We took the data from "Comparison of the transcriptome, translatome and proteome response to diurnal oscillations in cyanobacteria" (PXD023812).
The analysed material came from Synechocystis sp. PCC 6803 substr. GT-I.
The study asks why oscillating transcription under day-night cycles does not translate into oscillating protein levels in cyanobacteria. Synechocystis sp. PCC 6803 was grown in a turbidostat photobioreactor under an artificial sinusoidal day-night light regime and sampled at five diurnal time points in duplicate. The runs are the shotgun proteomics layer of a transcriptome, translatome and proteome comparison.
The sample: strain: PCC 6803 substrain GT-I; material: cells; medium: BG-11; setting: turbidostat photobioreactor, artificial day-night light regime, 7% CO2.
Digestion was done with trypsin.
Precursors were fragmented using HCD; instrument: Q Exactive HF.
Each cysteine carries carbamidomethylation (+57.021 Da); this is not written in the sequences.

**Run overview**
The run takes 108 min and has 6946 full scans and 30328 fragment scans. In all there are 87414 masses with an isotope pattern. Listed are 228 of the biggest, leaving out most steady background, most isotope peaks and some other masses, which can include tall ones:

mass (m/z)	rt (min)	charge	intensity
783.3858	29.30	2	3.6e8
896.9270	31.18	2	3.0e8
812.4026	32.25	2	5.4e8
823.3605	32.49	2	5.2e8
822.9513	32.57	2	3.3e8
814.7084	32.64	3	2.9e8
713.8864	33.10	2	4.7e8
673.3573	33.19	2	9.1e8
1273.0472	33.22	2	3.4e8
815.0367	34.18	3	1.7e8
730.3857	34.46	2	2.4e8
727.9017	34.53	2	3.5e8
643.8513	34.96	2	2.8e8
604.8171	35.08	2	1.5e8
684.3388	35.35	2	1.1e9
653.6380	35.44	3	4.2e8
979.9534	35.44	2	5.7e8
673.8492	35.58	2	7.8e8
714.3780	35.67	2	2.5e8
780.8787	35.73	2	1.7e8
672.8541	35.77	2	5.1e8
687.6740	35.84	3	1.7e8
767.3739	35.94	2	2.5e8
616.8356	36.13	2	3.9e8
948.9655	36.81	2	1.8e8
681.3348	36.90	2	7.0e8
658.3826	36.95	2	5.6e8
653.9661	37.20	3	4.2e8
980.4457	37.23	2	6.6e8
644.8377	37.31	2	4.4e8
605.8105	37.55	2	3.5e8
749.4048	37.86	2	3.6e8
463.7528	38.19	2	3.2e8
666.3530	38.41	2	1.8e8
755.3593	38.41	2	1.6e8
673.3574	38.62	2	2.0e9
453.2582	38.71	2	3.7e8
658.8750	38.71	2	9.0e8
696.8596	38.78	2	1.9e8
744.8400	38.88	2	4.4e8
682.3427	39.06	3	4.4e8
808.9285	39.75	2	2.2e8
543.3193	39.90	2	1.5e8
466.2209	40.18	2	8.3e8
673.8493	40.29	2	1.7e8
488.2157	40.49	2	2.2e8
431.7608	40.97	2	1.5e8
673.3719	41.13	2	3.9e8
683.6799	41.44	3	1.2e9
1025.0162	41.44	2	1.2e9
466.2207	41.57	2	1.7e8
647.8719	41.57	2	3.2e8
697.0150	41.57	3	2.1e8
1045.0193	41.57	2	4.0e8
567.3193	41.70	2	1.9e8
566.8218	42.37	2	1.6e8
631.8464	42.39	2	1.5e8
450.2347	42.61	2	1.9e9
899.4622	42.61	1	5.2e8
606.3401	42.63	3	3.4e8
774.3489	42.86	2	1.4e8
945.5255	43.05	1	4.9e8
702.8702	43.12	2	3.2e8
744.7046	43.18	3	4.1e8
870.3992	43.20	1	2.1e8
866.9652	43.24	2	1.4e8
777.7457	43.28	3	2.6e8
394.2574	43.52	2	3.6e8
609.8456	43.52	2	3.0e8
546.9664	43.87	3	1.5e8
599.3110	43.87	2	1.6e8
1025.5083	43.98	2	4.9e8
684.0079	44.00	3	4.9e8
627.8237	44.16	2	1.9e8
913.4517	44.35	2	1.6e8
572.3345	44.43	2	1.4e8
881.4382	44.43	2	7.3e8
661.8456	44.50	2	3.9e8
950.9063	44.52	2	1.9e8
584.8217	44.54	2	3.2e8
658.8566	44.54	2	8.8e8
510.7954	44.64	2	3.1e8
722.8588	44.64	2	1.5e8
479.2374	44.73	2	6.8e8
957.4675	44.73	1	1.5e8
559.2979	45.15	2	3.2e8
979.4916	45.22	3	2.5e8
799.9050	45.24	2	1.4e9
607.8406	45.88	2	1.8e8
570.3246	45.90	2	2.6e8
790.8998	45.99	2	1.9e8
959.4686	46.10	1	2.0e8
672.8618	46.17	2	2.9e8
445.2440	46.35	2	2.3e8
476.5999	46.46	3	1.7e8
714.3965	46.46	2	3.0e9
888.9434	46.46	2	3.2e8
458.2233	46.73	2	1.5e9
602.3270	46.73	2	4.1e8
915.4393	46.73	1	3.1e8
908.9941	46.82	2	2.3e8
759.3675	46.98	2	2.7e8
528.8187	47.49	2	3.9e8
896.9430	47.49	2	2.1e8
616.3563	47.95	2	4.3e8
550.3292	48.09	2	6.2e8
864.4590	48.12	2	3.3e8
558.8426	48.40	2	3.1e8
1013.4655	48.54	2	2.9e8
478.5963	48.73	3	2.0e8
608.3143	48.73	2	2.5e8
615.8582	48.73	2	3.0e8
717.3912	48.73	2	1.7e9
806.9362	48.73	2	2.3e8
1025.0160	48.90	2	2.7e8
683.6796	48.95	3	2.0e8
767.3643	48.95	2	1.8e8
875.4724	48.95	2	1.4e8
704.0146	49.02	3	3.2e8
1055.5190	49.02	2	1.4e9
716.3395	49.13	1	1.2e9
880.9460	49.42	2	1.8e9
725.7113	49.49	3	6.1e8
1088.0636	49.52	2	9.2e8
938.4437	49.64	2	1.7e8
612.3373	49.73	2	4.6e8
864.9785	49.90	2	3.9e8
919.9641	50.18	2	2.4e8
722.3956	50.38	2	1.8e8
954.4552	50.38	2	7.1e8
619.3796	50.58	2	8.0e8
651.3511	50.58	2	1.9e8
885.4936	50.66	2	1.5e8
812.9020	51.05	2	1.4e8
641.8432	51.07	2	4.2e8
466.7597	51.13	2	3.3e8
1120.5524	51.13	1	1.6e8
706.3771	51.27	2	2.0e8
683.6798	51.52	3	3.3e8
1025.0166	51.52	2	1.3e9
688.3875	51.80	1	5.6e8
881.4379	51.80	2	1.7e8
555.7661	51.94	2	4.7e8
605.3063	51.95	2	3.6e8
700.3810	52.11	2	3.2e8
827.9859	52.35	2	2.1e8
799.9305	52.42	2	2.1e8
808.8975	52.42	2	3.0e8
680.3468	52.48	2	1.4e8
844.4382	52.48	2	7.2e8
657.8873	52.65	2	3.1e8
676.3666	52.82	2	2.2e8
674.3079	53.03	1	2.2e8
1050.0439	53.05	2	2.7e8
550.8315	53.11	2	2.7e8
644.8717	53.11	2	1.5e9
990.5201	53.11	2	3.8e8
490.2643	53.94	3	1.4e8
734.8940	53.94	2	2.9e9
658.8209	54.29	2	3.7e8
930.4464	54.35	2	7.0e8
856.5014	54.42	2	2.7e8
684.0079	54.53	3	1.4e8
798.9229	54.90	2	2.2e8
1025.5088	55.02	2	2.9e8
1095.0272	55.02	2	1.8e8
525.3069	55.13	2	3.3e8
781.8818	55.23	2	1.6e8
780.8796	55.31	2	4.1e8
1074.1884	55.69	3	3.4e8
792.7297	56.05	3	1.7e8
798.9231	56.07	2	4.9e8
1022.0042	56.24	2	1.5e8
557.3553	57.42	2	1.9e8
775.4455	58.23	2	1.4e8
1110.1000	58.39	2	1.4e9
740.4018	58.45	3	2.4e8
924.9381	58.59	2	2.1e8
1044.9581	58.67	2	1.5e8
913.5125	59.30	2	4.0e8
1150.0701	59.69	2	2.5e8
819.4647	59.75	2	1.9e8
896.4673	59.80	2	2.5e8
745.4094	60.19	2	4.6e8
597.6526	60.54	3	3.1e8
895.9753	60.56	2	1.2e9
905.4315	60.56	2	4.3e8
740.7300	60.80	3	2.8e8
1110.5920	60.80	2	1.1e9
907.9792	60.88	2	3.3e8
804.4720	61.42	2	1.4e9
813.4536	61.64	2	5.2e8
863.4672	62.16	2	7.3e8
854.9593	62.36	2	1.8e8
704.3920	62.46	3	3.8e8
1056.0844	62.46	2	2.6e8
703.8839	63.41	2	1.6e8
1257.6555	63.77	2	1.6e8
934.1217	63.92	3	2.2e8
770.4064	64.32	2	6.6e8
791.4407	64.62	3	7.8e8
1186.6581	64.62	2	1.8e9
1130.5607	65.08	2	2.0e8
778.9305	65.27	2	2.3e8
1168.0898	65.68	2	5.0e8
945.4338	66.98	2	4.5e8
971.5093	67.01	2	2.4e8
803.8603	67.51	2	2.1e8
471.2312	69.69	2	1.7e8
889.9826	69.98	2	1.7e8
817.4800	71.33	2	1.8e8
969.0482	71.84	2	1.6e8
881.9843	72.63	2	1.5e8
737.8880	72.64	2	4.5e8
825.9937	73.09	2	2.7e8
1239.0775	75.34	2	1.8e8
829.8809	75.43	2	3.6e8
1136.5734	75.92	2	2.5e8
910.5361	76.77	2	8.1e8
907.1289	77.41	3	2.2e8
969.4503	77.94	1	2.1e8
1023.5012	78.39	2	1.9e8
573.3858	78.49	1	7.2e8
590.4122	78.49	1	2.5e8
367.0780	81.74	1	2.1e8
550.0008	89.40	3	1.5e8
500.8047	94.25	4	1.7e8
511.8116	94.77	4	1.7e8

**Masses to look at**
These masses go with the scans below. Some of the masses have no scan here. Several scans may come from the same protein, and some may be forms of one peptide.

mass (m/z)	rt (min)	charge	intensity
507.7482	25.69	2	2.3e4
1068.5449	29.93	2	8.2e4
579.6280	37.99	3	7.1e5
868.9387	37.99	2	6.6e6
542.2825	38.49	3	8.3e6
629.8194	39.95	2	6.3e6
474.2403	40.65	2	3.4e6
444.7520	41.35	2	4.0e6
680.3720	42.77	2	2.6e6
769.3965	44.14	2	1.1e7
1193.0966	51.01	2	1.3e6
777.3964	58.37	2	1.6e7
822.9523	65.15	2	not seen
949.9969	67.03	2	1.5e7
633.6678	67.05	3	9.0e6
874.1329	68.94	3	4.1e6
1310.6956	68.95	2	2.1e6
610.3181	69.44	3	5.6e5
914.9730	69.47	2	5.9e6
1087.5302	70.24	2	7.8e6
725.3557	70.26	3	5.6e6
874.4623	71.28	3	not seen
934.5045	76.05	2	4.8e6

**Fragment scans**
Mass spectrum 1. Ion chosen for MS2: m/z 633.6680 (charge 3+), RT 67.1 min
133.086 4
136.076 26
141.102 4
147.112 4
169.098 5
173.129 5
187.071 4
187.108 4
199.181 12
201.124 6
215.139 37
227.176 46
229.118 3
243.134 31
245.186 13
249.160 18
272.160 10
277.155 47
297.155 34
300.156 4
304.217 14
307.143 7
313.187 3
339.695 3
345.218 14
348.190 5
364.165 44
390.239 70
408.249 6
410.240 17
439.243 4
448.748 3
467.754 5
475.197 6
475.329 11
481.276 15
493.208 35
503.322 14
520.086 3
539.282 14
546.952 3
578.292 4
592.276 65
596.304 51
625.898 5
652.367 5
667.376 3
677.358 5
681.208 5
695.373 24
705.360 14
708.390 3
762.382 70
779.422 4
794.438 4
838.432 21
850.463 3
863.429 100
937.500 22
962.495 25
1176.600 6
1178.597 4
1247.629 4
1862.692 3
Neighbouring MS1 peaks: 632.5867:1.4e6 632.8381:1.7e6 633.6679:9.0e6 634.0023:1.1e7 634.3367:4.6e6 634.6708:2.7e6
What it could be:
1) LEPAQLADVVTGIVEGCK (very high, 99%)
Assigned peaks: 147.11 y1 | 307.14 y2 | 364.17 y3 | 493.21 y4 | 592.28 y5 | 705.36 y6 | 762.38 y7 | 863.43 y8 | 962.50 y9 | 1176.60 y11 | 1247.63 y12 | 243.13 b2 | 539.28 b5 | 652.37 b6 | 838.43 b8 | 937.50 b9 | 475.20 y4-H2O | 215.14 a2 | 141.10 int(PA-CO) | 169.10 int(PA) | 173.13 int(VT-CO) | 187.07 int(AD) | 201.12 int(VT) | 229.12 int(VE) | 272.16 int(TGI) | 297.16 int(PAQ) | 300.16 int(LAD) | 313.19 int(AQL) | 410.24 int(PAQL) | 481.28 int(PAQLA) | 596.30 int(PAQLAD)

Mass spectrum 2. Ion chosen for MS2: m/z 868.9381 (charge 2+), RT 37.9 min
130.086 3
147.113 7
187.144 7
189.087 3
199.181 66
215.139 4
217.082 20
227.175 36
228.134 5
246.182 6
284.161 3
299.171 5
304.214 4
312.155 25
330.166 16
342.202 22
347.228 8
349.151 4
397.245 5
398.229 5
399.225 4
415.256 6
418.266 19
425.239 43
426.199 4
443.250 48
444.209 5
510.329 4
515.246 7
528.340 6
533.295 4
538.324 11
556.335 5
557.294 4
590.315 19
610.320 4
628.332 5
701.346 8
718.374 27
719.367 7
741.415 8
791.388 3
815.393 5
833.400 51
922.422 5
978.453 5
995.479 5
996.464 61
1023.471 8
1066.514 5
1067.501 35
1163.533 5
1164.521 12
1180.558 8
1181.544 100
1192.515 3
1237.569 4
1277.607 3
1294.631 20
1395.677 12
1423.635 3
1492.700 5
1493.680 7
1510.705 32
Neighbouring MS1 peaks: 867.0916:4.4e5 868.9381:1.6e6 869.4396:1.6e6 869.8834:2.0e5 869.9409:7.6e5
What it could be:
1) IIDTINAYN[Deamidated]QGDATVK (very high, 98%)
Assigned peaks: 147.11 y1 | 246.18 y2 | 347.23 y3 | 418.27 y4 | 533.30 y5 | 590.32 y6 | 718.37 y7 | 833.40 y8 | 996.46 y9 | 1067.50 y10 | 1181.54 y11 | 1294.63 y12 | 1395.68 y13 | 1510.71 y14 | 227.18 b2 | 342.20 b3 | 443.25 b4 | 556.34 b5 | 741.42 b7 | 130.09 y1-NH3 | 701.35 y7-NH3 | 815.39 y8-H2O | 978.45 y9-H2O | 1163.53 y11-H2O | 1164.52 y11-NH3 | 1277.61 y12-NH3 | 1492.70 y14-H2O | 1493.68 y14-NH3 | 425.24 b4-H2O | 538.32 b5-H2O | 199.18 a2 | 415.26 a4 | 528.34 a5 | 187.14 int(TI-CO) | 189.09 int(DT-CO) | 215.14 int(TI) | 217.08 int(DT) | 228.13 int(IN) | 299.17 int(INA) | 312.16 int(IDT-H2O) | 330.17 int(IDT) | 349.15 int(NAY) | 444.21 int(DTIN)

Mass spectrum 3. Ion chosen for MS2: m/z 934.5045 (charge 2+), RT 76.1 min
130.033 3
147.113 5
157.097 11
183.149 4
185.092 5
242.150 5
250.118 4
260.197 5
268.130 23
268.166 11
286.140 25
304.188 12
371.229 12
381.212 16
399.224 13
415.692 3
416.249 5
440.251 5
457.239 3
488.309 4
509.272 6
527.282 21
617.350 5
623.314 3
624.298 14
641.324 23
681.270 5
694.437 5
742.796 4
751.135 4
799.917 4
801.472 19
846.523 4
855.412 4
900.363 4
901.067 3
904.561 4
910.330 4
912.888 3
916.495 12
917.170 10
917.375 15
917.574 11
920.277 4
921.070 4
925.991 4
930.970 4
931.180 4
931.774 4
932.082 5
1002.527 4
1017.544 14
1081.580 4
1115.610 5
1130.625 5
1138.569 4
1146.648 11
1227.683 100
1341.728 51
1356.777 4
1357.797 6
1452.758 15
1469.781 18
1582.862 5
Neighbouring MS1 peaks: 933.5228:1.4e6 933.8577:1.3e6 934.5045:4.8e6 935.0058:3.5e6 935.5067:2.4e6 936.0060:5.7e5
What it could be:
1) SPTLQNPLTDAIEDLLK (very high, 99%)
Assigned peaks: 147.11 y1 | 260.20 y2 | 488.31 y4 | 617.35 y5 | 801.47 y7 | 916.50 y8 | 1017.54 y9 | 509.27 y9²⁺ | 1130.63 y10 | 1227.68 y11 | 1341.73 y12 | 1469.78 y13 | 1582.86 y14 | 185.09 b2 | 286.14 b3 | 399.22 b4 | 527.28 b5 | 641.32 b6 | 1138.57 b11 | 1452.76 y13-NH3 | 268.13 b3-H2O | 381.21 b4-H2O | 623.31 b6-H2O | 624.30 b6-NH3 | 157.10 a2 | 371.23 a4 | 925.99 p-NH3²⁺ | 242.15 int(LQ) | 440.25 int(PTLQ) | 457.24 int(TLQN)

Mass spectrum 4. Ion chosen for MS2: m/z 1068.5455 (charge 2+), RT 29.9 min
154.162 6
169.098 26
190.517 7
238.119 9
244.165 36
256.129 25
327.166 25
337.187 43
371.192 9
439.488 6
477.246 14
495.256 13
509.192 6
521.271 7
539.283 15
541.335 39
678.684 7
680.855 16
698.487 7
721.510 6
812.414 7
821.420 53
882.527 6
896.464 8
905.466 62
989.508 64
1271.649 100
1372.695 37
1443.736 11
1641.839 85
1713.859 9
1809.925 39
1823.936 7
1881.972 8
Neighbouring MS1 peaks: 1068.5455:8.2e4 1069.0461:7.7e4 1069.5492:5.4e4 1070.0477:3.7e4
What it could be: no peptide assigned

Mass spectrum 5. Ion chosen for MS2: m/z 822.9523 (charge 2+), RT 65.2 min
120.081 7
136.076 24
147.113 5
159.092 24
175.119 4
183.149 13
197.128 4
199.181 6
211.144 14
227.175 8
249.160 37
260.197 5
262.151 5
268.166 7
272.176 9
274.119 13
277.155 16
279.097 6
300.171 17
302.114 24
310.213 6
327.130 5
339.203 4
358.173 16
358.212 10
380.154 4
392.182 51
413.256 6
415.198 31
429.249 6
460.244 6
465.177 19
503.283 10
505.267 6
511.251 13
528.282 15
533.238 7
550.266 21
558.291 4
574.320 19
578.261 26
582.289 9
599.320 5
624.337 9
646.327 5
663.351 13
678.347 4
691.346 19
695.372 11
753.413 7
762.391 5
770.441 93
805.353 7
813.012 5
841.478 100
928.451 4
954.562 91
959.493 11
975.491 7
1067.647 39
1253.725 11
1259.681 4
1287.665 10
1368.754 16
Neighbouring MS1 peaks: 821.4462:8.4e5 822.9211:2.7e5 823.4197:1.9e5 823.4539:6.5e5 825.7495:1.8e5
What it could be:
1) LYDWLIAPVANELK (very high, 99%)
Assigned peaks: 147.11 y1 | 260.20 y2 | 503.28 y4 | 574.32 y5 | 770.44 y7 | 841.48 y8 | 954.56 y9 | 1067.65 y10 | 1253.73 y11 | 1368.75 y12 | 277.16 b2 | 392.18 b3 | 578.26 b4 | 691.35 b5 | 753.41 y7-NH3 | 249.16 a2 | 550.27 a4 | 663.35 a5 | 197.13 int(PV) | 199.18 int(LI-CO) | 227.18 int(LI) | 268.17 int(APV) | 272.18 int(WL-CO) | 274.12 int(DW-CO) | 279.10 int(YD) | 300.17 int(WL) | 302.11 int(DW) | 339.20 int(APVA) | 413.26 int(WLI) | 415.20 int(DWL) | 465.18 int(YDW) | 511.25 int(PVANE) | 528.28 int(DWLI) | 624.34 int(PVANEL) | 136.08 imm. Y | 159.09 imm. W

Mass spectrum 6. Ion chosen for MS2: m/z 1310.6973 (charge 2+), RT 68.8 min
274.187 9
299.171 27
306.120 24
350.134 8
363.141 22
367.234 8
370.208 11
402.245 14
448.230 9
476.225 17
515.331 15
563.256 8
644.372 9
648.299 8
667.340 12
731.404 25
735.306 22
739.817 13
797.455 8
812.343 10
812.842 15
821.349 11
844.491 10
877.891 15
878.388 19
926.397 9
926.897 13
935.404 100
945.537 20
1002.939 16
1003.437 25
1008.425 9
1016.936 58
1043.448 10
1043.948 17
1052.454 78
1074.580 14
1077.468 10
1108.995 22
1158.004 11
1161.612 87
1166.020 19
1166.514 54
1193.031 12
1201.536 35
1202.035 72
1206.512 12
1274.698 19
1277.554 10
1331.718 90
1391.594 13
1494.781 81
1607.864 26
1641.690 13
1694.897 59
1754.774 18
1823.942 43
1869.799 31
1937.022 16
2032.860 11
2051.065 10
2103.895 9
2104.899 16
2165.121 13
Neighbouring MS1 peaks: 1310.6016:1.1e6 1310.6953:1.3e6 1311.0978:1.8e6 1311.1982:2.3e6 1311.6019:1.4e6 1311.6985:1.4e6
What it could be:
1) LVATANNLESLYGISETLSELQVR (very high, 99%)
Assigned peaks: 274.19 y2 | 402.25 y3 | 515.33 y4 | 644.37 y5 | 731.40 y6 | 844.49 y7 | 945.54 y8 | 1074.58 y9 | 1161.61 y10 | 1274.70 y11 | 1331.72 y12 | 1494.78 y13 | 1607.86 y14 | 1694.90 y15 | 1823.94 y16 | 1937.02 y17 | 2051.07 y18 | 2165.12 y19 | 797.46 b8 | 367.23 b4-H2O | 667.34 b7-NH3

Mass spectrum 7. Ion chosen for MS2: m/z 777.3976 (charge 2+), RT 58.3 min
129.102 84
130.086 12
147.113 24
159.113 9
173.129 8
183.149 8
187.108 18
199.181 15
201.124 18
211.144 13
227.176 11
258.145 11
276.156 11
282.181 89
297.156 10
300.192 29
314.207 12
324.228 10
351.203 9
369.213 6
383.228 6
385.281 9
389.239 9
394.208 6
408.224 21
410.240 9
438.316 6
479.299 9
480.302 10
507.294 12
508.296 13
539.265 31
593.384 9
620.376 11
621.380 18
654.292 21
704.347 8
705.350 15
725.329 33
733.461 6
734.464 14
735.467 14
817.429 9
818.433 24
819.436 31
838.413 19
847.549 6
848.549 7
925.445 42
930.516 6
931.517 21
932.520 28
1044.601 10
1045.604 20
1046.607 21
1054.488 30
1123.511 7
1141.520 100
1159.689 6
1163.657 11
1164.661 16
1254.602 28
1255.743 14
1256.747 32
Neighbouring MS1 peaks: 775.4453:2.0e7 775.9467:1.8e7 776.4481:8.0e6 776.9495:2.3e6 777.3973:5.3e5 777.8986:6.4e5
What it could be:
1) VSLLSESLADMGGFK (very high, 99%)
Assigned peaks: 147.11 y1 | 351.20 y3 | 408.22 y4 | 539.27 y5 | 654.29 y6 | 725.33 y7 | 838.41 y8 | 925.45 y9 | 1054.49 y10 | 1141.52 y11 | 1254.60 y12 | 187.11 b2 | 300.19 b3 | 129.10 y1-H2O | 130.09 y1-NH3 | 1123.51 y11-H2O | 282.18 b3-H2O | 159.11 a2 | 173.13 int(SL-CO) | 199.18 int(LL-CO) | 201.12 int(SL) | 227.18 int(LL) | 314.21 int(SLL)

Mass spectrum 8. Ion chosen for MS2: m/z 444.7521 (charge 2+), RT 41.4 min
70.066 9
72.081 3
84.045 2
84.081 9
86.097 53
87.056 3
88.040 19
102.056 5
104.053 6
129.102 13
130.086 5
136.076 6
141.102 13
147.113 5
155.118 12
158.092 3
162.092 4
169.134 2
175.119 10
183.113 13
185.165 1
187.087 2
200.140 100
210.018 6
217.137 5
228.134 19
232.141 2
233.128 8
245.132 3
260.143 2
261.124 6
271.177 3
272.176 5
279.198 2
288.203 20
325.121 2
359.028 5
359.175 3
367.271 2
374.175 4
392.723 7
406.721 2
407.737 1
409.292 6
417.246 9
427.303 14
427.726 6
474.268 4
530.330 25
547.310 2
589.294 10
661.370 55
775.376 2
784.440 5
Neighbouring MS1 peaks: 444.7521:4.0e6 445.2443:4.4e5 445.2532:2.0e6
What it could be:
1) NIMLEIR (very high, 99%)
Assigned peaks: 175.12 y1 | 288.20 y2 | 417.25 y3 | 530.33 y4 | 661.37 y5 | 228.13 b2 | 359.18 b3 | 158.09 y1-NH3 | 271.18 y2-NH3 | 87.06 a1 | 200.14 a2 | 217.14 int(IM-CO) | 245.13 int(IM) | 374.18 int(MLE) | 84.05 imm. E-H2O | 86.10 imm. L/I | 102.06 imm. E | 104.05 imm. M

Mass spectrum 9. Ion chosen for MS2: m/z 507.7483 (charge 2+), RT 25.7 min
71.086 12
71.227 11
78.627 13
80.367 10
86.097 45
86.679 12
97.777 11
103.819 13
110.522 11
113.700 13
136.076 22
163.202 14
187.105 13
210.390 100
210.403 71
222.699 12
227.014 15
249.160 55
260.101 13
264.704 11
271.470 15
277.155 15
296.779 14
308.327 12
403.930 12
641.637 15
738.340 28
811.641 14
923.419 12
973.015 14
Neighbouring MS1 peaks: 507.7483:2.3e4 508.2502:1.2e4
What it could be:
1) LYEEAAYR (low, 60%)
Assigned peaks: 738.34 y6 | 277.16 b2 | 249.16 a2 | 86.10 imm. L/I | 136.08 imm. Y

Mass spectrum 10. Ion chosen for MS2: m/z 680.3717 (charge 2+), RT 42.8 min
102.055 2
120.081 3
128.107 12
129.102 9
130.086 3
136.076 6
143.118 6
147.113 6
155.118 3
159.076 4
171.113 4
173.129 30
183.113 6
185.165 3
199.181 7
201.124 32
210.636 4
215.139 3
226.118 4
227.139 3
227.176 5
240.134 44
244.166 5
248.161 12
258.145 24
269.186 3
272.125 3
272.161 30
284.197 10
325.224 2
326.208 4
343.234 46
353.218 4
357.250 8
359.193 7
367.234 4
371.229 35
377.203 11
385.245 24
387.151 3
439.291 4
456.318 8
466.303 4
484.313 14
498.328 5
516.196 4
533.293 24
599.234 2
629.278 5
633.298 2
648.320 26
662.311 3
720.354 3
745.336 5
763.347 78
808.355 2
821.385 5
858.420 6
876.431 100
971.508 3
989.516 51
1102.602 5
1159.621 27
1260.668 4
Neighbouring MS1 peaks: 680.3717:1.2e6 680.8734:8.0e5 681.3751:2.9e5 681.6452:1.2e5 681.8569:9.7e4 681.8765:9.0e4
What it could be:
1) VTGLIIN[Deamidated]DGVETK (very high, 99%)
Assigned peaks: 147.11 y1 | 248.16 y2 | 377.20 y3 | 533.29 y5 | 648.32 y6 | 763.35 y7 | 876.43 y8 | 989.52 y9 | 1102.60 y10 | 1159.62 y11 | 1260.67 y12 | 201.12 b2 | 258.15 b3 | 371.23 b4 | 484.31 b5 | 129.10 y1-H2O | 130.09 y1-NH3 | 359.19 y3-H2O | 745.34 y7-H2O | 858.42 y8-H2O | 971.51 y9-H2O | 183.11 b2-H2O | 240.13 b3-H2O | 353.22 b4-H2O | 466.30 b5-H2O | 173.13 a2 | 343.23 a4 | 456.32 a5 | 143.12 int(GL-CO) | 159.08 int(TG) | 171.11 int(GL) | 199.18 int(LI-CO) | 227.18 int(LI) | 272.13 int(DGV) | 272.16 int(TGL) | 284.20 int(GLI) | 385.25 int(TGLI) | 387.15 int(N[Deamidated]DGV) | 102.06 imm. E

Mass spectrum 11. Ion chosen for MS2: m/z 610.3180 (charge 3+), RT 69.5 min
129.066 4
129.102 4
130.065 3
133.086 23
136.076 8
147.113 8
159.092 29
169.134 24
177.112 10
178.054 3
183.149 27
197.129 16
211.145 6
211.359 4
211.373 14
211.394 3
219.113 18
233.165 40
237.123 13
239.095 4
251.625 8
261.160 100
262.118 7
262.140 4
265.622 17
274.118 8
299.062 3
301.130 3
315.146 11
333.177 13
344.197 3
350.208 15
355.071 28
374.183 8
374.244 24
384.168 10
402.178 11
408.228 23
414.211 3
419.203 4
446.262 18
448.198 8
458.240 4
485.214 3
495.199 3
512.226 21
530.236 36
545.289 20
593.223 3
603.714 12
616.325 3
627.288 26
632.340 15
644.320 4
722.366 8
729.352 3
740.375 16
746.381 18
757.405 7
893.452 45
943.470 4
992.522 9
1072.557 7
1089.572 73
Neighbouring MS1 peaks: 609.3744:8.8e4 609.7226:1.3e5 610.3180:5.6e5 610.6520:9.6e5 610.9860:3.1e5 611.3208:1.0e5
What it could be:
1) AGSWQPLPVFNWLADK (very high, 98%)
Assigned peaks: 147.11 y1 | 262.14 y2 | 333.18 y3 | 446.26 y4 | 632.34 y5 | 746.38 y6 | 893.45 y7 | 992.52 y8 | 1089.57 y9 | 545.29 y9²⁺ | 129.07 b2 | 402.18 b4 | 530.24 b5 | 627.29 b6 | 740.38 b7 | 129.10 y1-H2O | 729.35 y6-NH3 | 384.17 b4-H2O | 512.23 b5-H2O | 722.37 b7-H2O | 374.18 a4 | 169.13 int(PV-CO) | 183.15 int(PL-CO) | 197.13 int(PV) | 211.15 int(PL) | 262.12 int(FN) | 274.12 int(SW) | 301.13 int(NW) | 315.15 int(WQ) | 344.20 int(PVF) | 414.21 int(NWL) | 448.20 int(FNW) | 458.24 int(PVFN) | 644.32 int(PVFNW) | 757.41 int(PVFNWL) | 159.09 imm. W

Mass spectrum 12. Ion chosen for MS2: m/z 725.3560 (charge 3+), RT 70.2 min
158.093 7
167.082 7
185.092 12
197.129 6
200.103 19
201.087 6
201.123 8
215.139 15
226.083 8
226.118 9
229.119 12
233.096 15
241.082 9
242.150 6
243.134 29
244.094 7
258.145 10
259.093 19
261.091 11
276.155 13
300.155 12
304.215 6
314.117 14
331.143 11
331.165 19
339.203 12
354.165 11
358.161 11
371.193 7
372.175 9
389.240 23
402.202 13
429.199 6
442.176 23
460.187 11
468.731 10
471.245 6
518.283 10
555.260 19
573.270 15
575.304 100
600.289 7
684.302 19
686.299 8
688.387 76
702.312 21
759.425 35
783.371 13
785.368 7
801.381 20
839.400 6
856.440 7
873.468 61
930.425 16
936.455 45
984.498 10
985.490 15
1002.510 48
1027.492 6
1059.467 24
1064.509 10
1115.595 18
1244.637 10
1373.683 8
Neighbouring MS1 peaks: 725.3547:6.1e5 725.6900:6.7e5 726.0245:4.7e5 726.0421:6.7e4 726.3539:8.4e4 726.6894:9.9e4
What it could be:
1) EMAQLEVEELENAIGELEK (very high, 99%)
Assigned peaks: 276.16 y2 | 389.24 y3 | 518.28 y4 | 575.30 y5 | 688.39 y6 | 759.43 y7 | 873.47 y8 | 1002.51 y9 | 1115.60 y10 | 1244.64 y11 | 1373.68 y12 | 261.09 b2 | 460.19 b4 | 573.27 b5 | 702.31 b6 | 801.38 b7 | 930.43 b8 | 1059.47 b9 | 258.15 y2-H2O | 856.44 y8-NH3 | 984.50 y9-H2O | 985.49 y9-NH3 | 314.12 b3-H2O | 442.18 b4-H2O | 555.26 b5-H2O | 684.30 b6-H2O | 783.37 b7-H2O | 233.10 a2 | 200.10 int(AQ) | 201.12 int(EV-CO) | 215.14 int(LE-CO) | 226.08 int(EN-H2O) | 229.12 int(EV) | 241.08 int(EE-H2O) | 242.15 int(QL) | 243.13 int(LE) | 244.09 int(EN) | 259.09 int(EE) | 300.16 int(IGE) | 331.14 int(MAQ) | 354.17 int(EEL-H2O) | 358.16 int(EVE) | 371.19 int(QLE) | 372.18 int(EEL) | 429.20 int(GELE) | 471.25 int(LEVE)

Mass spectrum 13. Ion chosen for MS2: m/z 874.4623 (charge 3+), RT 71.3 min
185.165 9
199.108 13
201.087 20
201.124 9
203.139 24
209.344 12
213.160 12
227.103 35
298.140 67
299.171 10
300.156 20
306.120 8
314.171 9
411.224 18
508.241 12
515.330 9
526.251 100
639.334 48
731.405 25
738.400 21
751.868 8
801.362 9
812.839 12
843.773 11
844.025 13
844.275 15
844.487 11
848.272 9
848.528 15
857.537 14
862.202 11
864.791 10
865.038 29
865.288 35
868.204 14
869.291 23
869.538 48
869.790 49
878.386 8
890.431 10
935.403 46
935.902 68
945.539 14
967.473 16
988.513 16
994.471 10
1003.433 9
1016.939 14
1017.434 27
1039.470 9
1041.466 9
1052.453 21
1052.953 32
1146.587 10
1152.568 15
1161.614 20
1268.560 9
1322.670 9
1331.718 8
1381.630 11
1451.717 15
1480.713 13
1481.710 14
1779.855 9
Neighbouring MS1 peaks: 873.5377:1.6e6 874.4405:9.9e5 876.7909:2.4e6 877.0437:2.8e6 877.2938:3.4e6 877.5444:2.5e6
What it could be:
1) LVATAN[Deamidated]NLESLYGISETLSELQVR (low, 45%)
2) LVATANN[Deamidated]LESLYGISETLSELQVR (very low, 35%)
Assigned peaks (first sequence): 515.33 y4 | 731.41 y6 | 844.49 y7 | 945.54 y8 | 1161.61 y10 | 1331.72 y12 | 213.16 b2 | 185.17 a2

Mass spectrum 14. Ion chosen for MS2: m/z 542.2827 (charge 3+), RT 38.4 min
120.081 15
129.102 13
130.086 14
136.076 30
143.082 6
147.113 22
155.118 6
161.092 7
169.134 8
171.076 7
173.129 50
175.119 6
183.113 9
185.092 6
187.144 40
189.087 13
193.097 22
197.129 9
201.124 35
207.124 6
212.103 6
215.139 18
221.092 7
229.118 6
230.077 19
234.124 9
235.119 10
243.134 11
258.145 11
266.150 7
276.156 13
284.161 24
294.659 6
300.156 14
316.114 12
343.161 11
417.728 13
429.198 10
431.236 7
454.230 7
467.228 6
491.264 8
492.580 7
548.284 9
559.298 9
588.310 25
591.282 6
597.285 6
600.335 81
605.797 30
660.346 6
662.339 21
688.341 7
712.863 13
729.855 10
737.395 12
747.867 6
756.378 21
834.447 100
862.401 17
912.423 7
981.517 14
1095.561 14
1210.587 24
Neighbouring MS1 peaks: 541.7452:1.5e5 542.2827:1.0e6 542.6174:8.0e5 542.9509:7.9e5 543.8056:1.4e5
What it could be:
1) ISTLDNFPHPNIEK (very high, 99%)
Assigned peaks: 147.11 y1 | 276.16 y2 | 600.34 y5 | 737.40 y6 | 834.45 y7 | 417.73 y7²⁺ | 981.52 y8 | 491.26 y8²⁺ | 1095.56 y9 | 548.28 y9²⁺ | 1210.59 y10 | 605.80 y10²⁺ | 662.34 y11²⁺ | 712.86 y12²⁺ | 756.38 y13²⁺ | 201.12 b2 | 129.10 y1-H2O | 130.09 y1-NH3 | 258.15 y2-H2O | 597.29 y10-NH3²⁺ | 747.87 y13-NH3²⁺ | 183.11 b2-H2O | 284.16 b3-H2O | 173.13 a2 | 161.09 int(ST-CO) | 171.08 int(ST-H2O) | 187.14 int(TL-CO) | 189.09 int(ST) | 197.13 int(TL-H2O) | 207.12 int(PH-CO) | 212.10 int(PN) | 215.14 int(TL) | 229.12 int(LD) | 230.08 int(DN) | 235.12 int(PH) | 243.13 int(IE) | 343.16 int(LDN) | 454.23 int(PNIE) | 559.30 int(PHPNI) | 688.34 int(PHPNIE) | 120.08 imm. F

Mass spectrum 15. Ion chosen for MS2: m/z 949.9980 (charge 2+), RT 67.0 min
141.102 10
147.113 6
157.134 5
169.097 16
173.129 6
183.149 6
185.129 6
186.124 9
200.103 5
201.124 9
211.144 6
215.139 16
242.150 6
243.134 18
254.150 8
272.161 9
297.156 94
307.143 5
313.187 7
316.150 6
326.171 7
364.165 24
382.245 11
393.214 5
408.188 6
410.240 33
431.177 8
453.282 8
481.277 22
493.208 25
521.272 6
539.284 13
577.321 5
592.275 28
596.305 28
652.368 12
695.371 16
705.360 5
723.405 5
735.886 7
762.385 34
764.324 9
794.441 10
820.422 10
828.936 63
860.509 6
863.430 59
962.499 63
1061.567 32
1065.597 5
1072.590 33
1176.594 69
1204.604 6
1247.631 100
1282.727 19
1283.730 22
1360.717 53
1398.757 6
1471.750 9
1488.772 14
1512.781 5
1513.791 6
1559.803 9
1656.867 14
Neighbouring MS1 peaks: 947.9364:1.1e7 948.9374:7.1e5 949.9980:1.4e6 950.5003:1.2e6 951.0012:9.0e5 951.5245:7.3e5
Same neutral mass as scan 1, in a different charge state and at about the same time. Shared peaks include that scan's y4, y5, y6, y7, y8, y9, y11 and y12.
What it could be:
1) LEPAQLADVVTGIVEGCK (very high, 99%)
Assigned peaks: 147.11 y1 | 307.14 y2 | 364.17 y3 | 493.21 y4 | 592.28 y5 | 705.36 y6 | 762.39 y7 | 863.43 y8 | 962.50 y9 | 1061.57 y10 | 1176.59 y11 | 1247.63 y12 | 1360.72 y13 | 1488.77 y14 | 1559.80 y15 | 1656.87 y16 | 828.94 y16²⁺ | 243.13 b2 | 539.28 b5 | 652.37 b6 | 723.41 b7 | 1471.75 y14-NH3 | 735.89 y14-H2O²⁺ | 393.21 b4-H2O | 521.27 b5-H2O | 820.42 b8-H2O | 215.14 a2 | 141.10 int(PA-CO) | 157.13 int(LA-CO) | 169.10 int(PA) | 173.13 int(VT-CO) | 185.13 int(LA) | 200.10 int(AQ) | 201.12 int(VT) | 242.15 int(QL) | 254.15 int(TGI-H2O) | 272.16 int(TGI) | 297.16 int(PAQ) | 313.19 int(AQL) | 410.24 int(PAQL) | 481.28 int(PAQLA) | 596.31 int(PAQLAD)

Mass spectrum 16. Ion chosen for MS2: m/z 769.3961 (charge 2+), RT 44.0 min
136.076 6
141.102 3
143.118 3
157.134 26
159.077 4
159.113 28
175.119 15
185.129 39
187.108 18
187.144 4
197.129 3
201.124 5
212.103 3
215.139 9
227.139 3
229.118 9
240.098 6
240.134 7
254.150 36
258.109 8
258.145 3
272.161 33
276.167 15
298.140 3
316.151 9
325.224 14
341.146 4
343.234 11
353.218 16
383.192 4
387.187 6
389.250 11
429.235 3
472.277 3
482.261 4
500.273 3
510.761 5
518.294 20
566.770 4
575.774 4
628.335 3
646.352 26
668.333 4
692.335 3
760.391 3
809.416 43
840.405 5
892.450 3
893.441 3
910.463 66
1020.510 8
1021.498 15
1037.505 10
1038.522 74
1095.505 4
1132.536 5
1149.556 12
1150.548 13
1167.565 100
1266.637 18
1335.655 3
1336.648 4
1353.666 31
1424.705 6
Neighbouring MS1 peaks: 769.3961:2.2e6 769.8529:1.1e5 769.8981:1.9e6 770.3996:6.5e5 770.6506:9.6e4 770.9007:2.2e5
What it could be:
1) LASVEQTYQELTR (very high, 99%)
Assigned peaks: 175.12 y1 | 276.17 y2 | 389.25 y3 | 518.29 y4 | 646.35 y5 | 809.42 y6 | 910.46 y7 | 1038.52 y8 | 1167.57 y9 | 1266.64 y10 | 1353.67 y11 | 1424.71 y12 | 185.13 b2 | 272.16 b3 | 500.27 b5 | 628.34 b6 | 892.45 b8 | 1020.51 b9 | 893.44 y7-NH3 | 1021.50 y8-NH3 | 510.76 y8-H2O²⁺ | 1150.55 y9-NH3 | 575.77 y9-NH3²⁺ | 1335.66 y11-H2O | 1336.65 y11-NH3 | 668.33 y11-H2O²⁺ | 254.15 b3-H2O | 353.22 b4-H2O | 482.26 b5-H2O | 157.13 a2 | 472.28 a5 | 760.39 p-H2O²⁺ | 159.08 int(AS) | 159.11 int(SV-CO) | 187.11 int(SV) | 187.14 int(LT-CO) | 197.13 int(LT-H2O) | 201.12 int(VE-CO) | 215.14 int(LT) | 229.12 int(VE) | 240.10 int(EQ-H2O) | 240.13 int(ASV-H2O) | 258.11 int(EQ) | 258.15 int(ASV) | 298.14 int(SVE-H2O) | 316.15 int(SVE) | 387.19 int(ASVE) | 136.08 imm. Y

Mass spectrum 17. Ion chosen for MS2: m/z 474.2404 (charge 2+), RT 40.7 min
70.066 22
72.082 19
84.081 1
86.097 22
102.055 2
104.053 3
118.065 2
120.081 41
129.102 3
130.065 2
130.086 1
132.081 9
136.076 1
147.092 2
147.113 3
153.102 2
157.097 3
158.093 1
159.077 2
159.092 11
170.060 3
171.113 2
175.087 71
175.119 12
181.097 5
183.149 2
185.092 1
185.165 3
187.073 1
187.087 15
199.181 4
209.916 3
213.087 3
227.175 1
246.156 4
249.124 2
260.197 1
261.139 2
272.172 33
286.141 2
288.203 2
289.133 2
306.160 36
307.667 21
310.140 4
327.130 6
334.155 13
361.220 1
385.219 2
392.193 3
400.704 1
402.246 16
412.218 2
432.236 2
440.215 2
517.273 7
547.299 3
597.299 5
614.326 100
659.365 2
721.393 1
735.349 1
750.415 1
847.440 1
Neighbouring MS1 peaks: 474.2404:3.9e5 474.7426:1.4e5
What it could be:
1) FWPDNIR (very high, 99%)
Assigned peaks: 175.12 y1 | 288.20 y2 | 402.25 y3 | 517.27 y4 | 614.33 y5 | 307.67 y5²⁺ | 400.70 y6²⁺ | 334.16 b2 | 158.09 y1-NH3 | 385.22 y3-NH3 | 597.30 y5-NH3 | 392.19 y6-NH3²⁺ | 306.16 a2 | 185.09 int(PD-CO) | 213.09 int(PD) | 327.13 int(PDN) | 440.22 int(PDNI) | 70.07 imm. P | 86.10 imm. L/I | 120.08 imm. F | 159.09 imm. W

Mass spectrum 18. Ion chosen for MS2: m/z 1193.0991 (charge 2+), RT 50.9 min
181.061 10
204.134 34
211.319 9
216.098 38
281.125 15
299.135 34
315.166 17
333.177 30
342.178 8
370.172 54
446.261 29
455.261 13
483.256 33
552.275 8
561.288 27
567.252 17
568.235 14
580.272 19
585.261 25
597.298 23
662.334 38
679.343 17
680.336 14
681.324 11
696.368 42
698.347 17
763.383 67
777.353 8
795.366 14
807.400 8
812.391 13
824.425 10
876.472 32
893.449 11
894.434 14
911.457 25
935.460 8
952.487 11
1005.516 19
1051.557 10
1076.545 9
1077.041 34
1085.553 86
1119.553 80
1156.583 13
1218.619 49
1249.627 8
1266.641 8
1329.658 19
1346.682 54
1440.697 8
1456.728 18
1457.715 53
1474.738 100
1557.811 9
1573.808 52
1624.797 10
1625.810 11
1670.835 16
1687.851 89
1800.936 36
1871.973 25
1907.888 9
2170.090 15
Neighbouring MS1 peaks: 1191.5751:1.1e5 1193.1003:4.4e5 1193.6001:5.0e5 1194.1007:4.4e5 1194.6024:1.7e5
What it could be:
1) SQPSNALNVQQVNELTTDLEGK (very high, 99%)
Assigned peaks: 204.13 y2 | 333.18 y3 | 446.26 y4 | 561.29 y5 | 662.33 y6 | 763.38 y7 | 876.47 y8 | 1005.52 y9 | 1119.55 y10 | 1218.62 y11 | 1346.68 y12 | 1474.74 y13 | 1573.81 y14 | 1687.85 y15 | 1800.94 y16 | 1871.97 y17 | 2170.09 y20 | 1085.55 y20²⁺ | 216.10 b2 | 585.26 b6 | 698.35 b7 | 812.39 b8 | 911.46 b9 | 1266.64 b12 | 315.17 y3-H2O | 1329.66 y12-NH3 | 1456.73 y13-H2O | 1457.72 y13-NH3 | 1670.84 y15-NH3 | 1076.55 y20-H2O²⁺ | 1077.04 y20-NH3²⁺ | 567.25 b6-H2O | 568.24 b6-NH3 | 680.34 b7-H2O | 681.32 b7-NH3 | 795.37 b8-NH3 | 893.45 b9-H2O | 894.43 b9-NH3 | 1249.63 b12-NH3 | 281.13 int(PSN-H2O) | 299.14 int(PSN) | 342.18 int(NVQ) | 370.17 int(PSNA) | 455.26 int(LNVQ) | 483.26 int(PSNAL) | 597.30 int(PSNALN)

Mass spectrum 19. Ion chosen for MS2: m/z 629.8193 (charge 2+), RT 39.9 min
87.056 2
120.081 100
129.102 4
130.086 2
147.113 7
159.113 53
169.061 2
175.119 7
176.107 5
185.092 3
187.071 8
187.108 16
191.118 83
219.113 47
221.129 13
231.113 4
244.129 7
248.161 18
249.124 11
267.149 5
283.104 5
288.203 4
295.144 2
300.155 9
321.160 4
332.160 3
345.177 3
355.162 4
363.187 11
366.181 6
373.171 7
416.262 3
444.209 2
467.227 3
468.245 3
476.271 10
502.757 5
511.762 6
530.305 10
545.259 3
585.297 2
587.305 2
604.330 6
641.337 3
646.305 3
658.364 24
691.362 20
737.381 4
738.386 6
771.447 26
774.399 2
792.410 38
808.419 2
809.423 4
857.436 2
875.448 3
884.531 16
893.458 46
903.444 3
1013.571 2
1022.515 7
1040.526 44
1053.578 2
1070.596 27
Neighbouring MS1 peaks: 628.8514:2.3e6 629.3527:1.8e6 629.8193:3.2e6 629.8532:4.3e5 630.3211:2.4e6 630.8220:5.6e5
What it could be:
1) AFFTTSQLDTK (very high, 99%)
Assigned peaks: 147.11 y1 | 248.16 y2 | 363.19 y3 | 476.27 y4 | 604.33 y5 | 691.36 y6 | 792.41 y7 | 893.46 y8 | 1040.53 y9 | 219.11 b2 | 366.18 b3 | 467.23 b4 | 129.10 y1-H2O | 130.09 y1-NH3 | 345.18 y3-H2O | 587.31 y5-NH3 | 774.40 y7-H2O | 875.45 y8-H2O | 1022.52 y9-H2O | 511.76 y9-H2O²⁺ | 585.30 y10-H2O²⁺ | 191.12 a2 | 221.13 int(FT-CO) | 231.11 int(FT-H2O) | 249.12 int(FT) | 267.15 int(FF-CO) | 295.14 int(FF) | 444.21 int(SQLD) | 120.08 imm. F
Likely also present: SVGELLQNQIR (2+), giving 175.12 y1 | 187.11 b2 | 244.13 b3 | 288.20 y2 | 373.17 b4 | 416.26 y3 | 530.31 y4 | 658.36 y5 | 771.45 y6 | 884.53 y7 | 1013.57 y8 | 1070.60 y9

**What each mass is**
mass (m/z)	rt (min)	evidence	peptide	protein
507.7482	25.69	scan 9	LYEEAAYR (uncertain)	Sll1306 protein (P73597), if the peptide is right
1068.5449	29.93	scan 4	unassigned	-
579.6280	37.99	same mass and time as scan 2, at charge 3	IIDTINAYN[Deamidated]QGDATVK	Sll1784 protein (P73601)
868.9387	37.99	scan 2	IIDTINAYN[Deamidated]QGDATVK	Sll1784 protein (P73601)
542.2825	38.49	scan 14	ISTLDNFPHPNIEK	Sll1784 protein (P73601)
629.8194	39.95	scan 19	AFFTTSQLDTK	crtQ
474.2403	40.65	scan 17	FWPDNIR	Sll1306 protein (P73597)
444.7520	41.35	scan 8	NIMLEIR	prfA
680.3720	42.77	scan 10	VTGLIIN[Deamidated]DGVETK	crtQ
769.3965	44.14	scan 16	LASVEQTYQELTR	prfA
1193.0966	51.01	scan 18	SQPSNALNVQQVNELTTDLEGK	Slr0380 protein (Q55594)
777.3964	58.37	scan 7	VSLLSESLADMGGFK	prfA
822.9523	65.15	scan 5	LYDWLIAPVANELK	Slr0380 protein (Q55594)
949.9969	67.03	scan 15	LEPAQLADVVTGIVEGCK	purM
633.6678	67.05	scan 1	LEPAQLADVVTGIVEGCK	purM
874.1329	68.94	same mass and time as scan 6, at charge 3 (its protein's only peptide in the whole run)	LVATANNLESLYGISETLSELQVR	cbiT (rests on one peptide)
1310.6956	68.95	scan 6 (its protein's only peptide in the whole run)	LVATANNLESLYGISETLSELQVR	cbiT (rests on one peptide)
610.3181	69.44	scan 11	AGSWQPLPVFNWLADK	purM
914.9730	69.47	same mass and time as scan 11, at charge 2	AGSWQPLPVFNWLADK	purM
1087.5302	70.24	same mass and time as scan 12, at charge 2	EMAQLEVEELENAIGELEK	prfA
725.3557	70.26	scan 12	EMAQLEVEELENAIGELEK	prfA
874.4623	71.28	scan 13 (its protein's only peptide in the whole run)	LVATAN[Deamidated]NLESLYGISETLSELQVR (only a guess)	cbiT, if the peptide is right (rests on one peptide)
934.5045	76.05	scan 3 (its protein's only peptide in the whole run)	SPTLQNPLTDAIEDLLK	Type I restriction enzyme endonuclease subunit (Q6YRQ2) (rests on one peptide)

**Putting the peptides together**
- Scans 1, 11 and 15: 2 peptides of Phosphoribosylformylglycinamidine cyclo-ligase (purM, Q55422). These scans cover residues 108-125 and 268-283 of its 341 residues.
- Scans 2 and 14: 2 peptides of Sll1784 protein (sll1784, P73601). These scans cover residues 34-47 and 250-265 of its 267 residues.
- Scans 5 and 18: 2 peptides of Slr0380 protein (slr0380, Q55594). These scans cover residues 50-71 and 171-184 of its 459 residues.
- Scans 7, 8, 12 and 16: 4 peptides of Peptide chain release factor 1 (prfA, P74707). These scans cover residues 10-22, 81-99, 115-121 and 151-165 of its 365 residues.
- Scans 10 and 19: 2 peptides of Zeta-carotene desaturase (crtQ, P74306). These scans cover residues 111-121 and 257-269 of its 489 residues.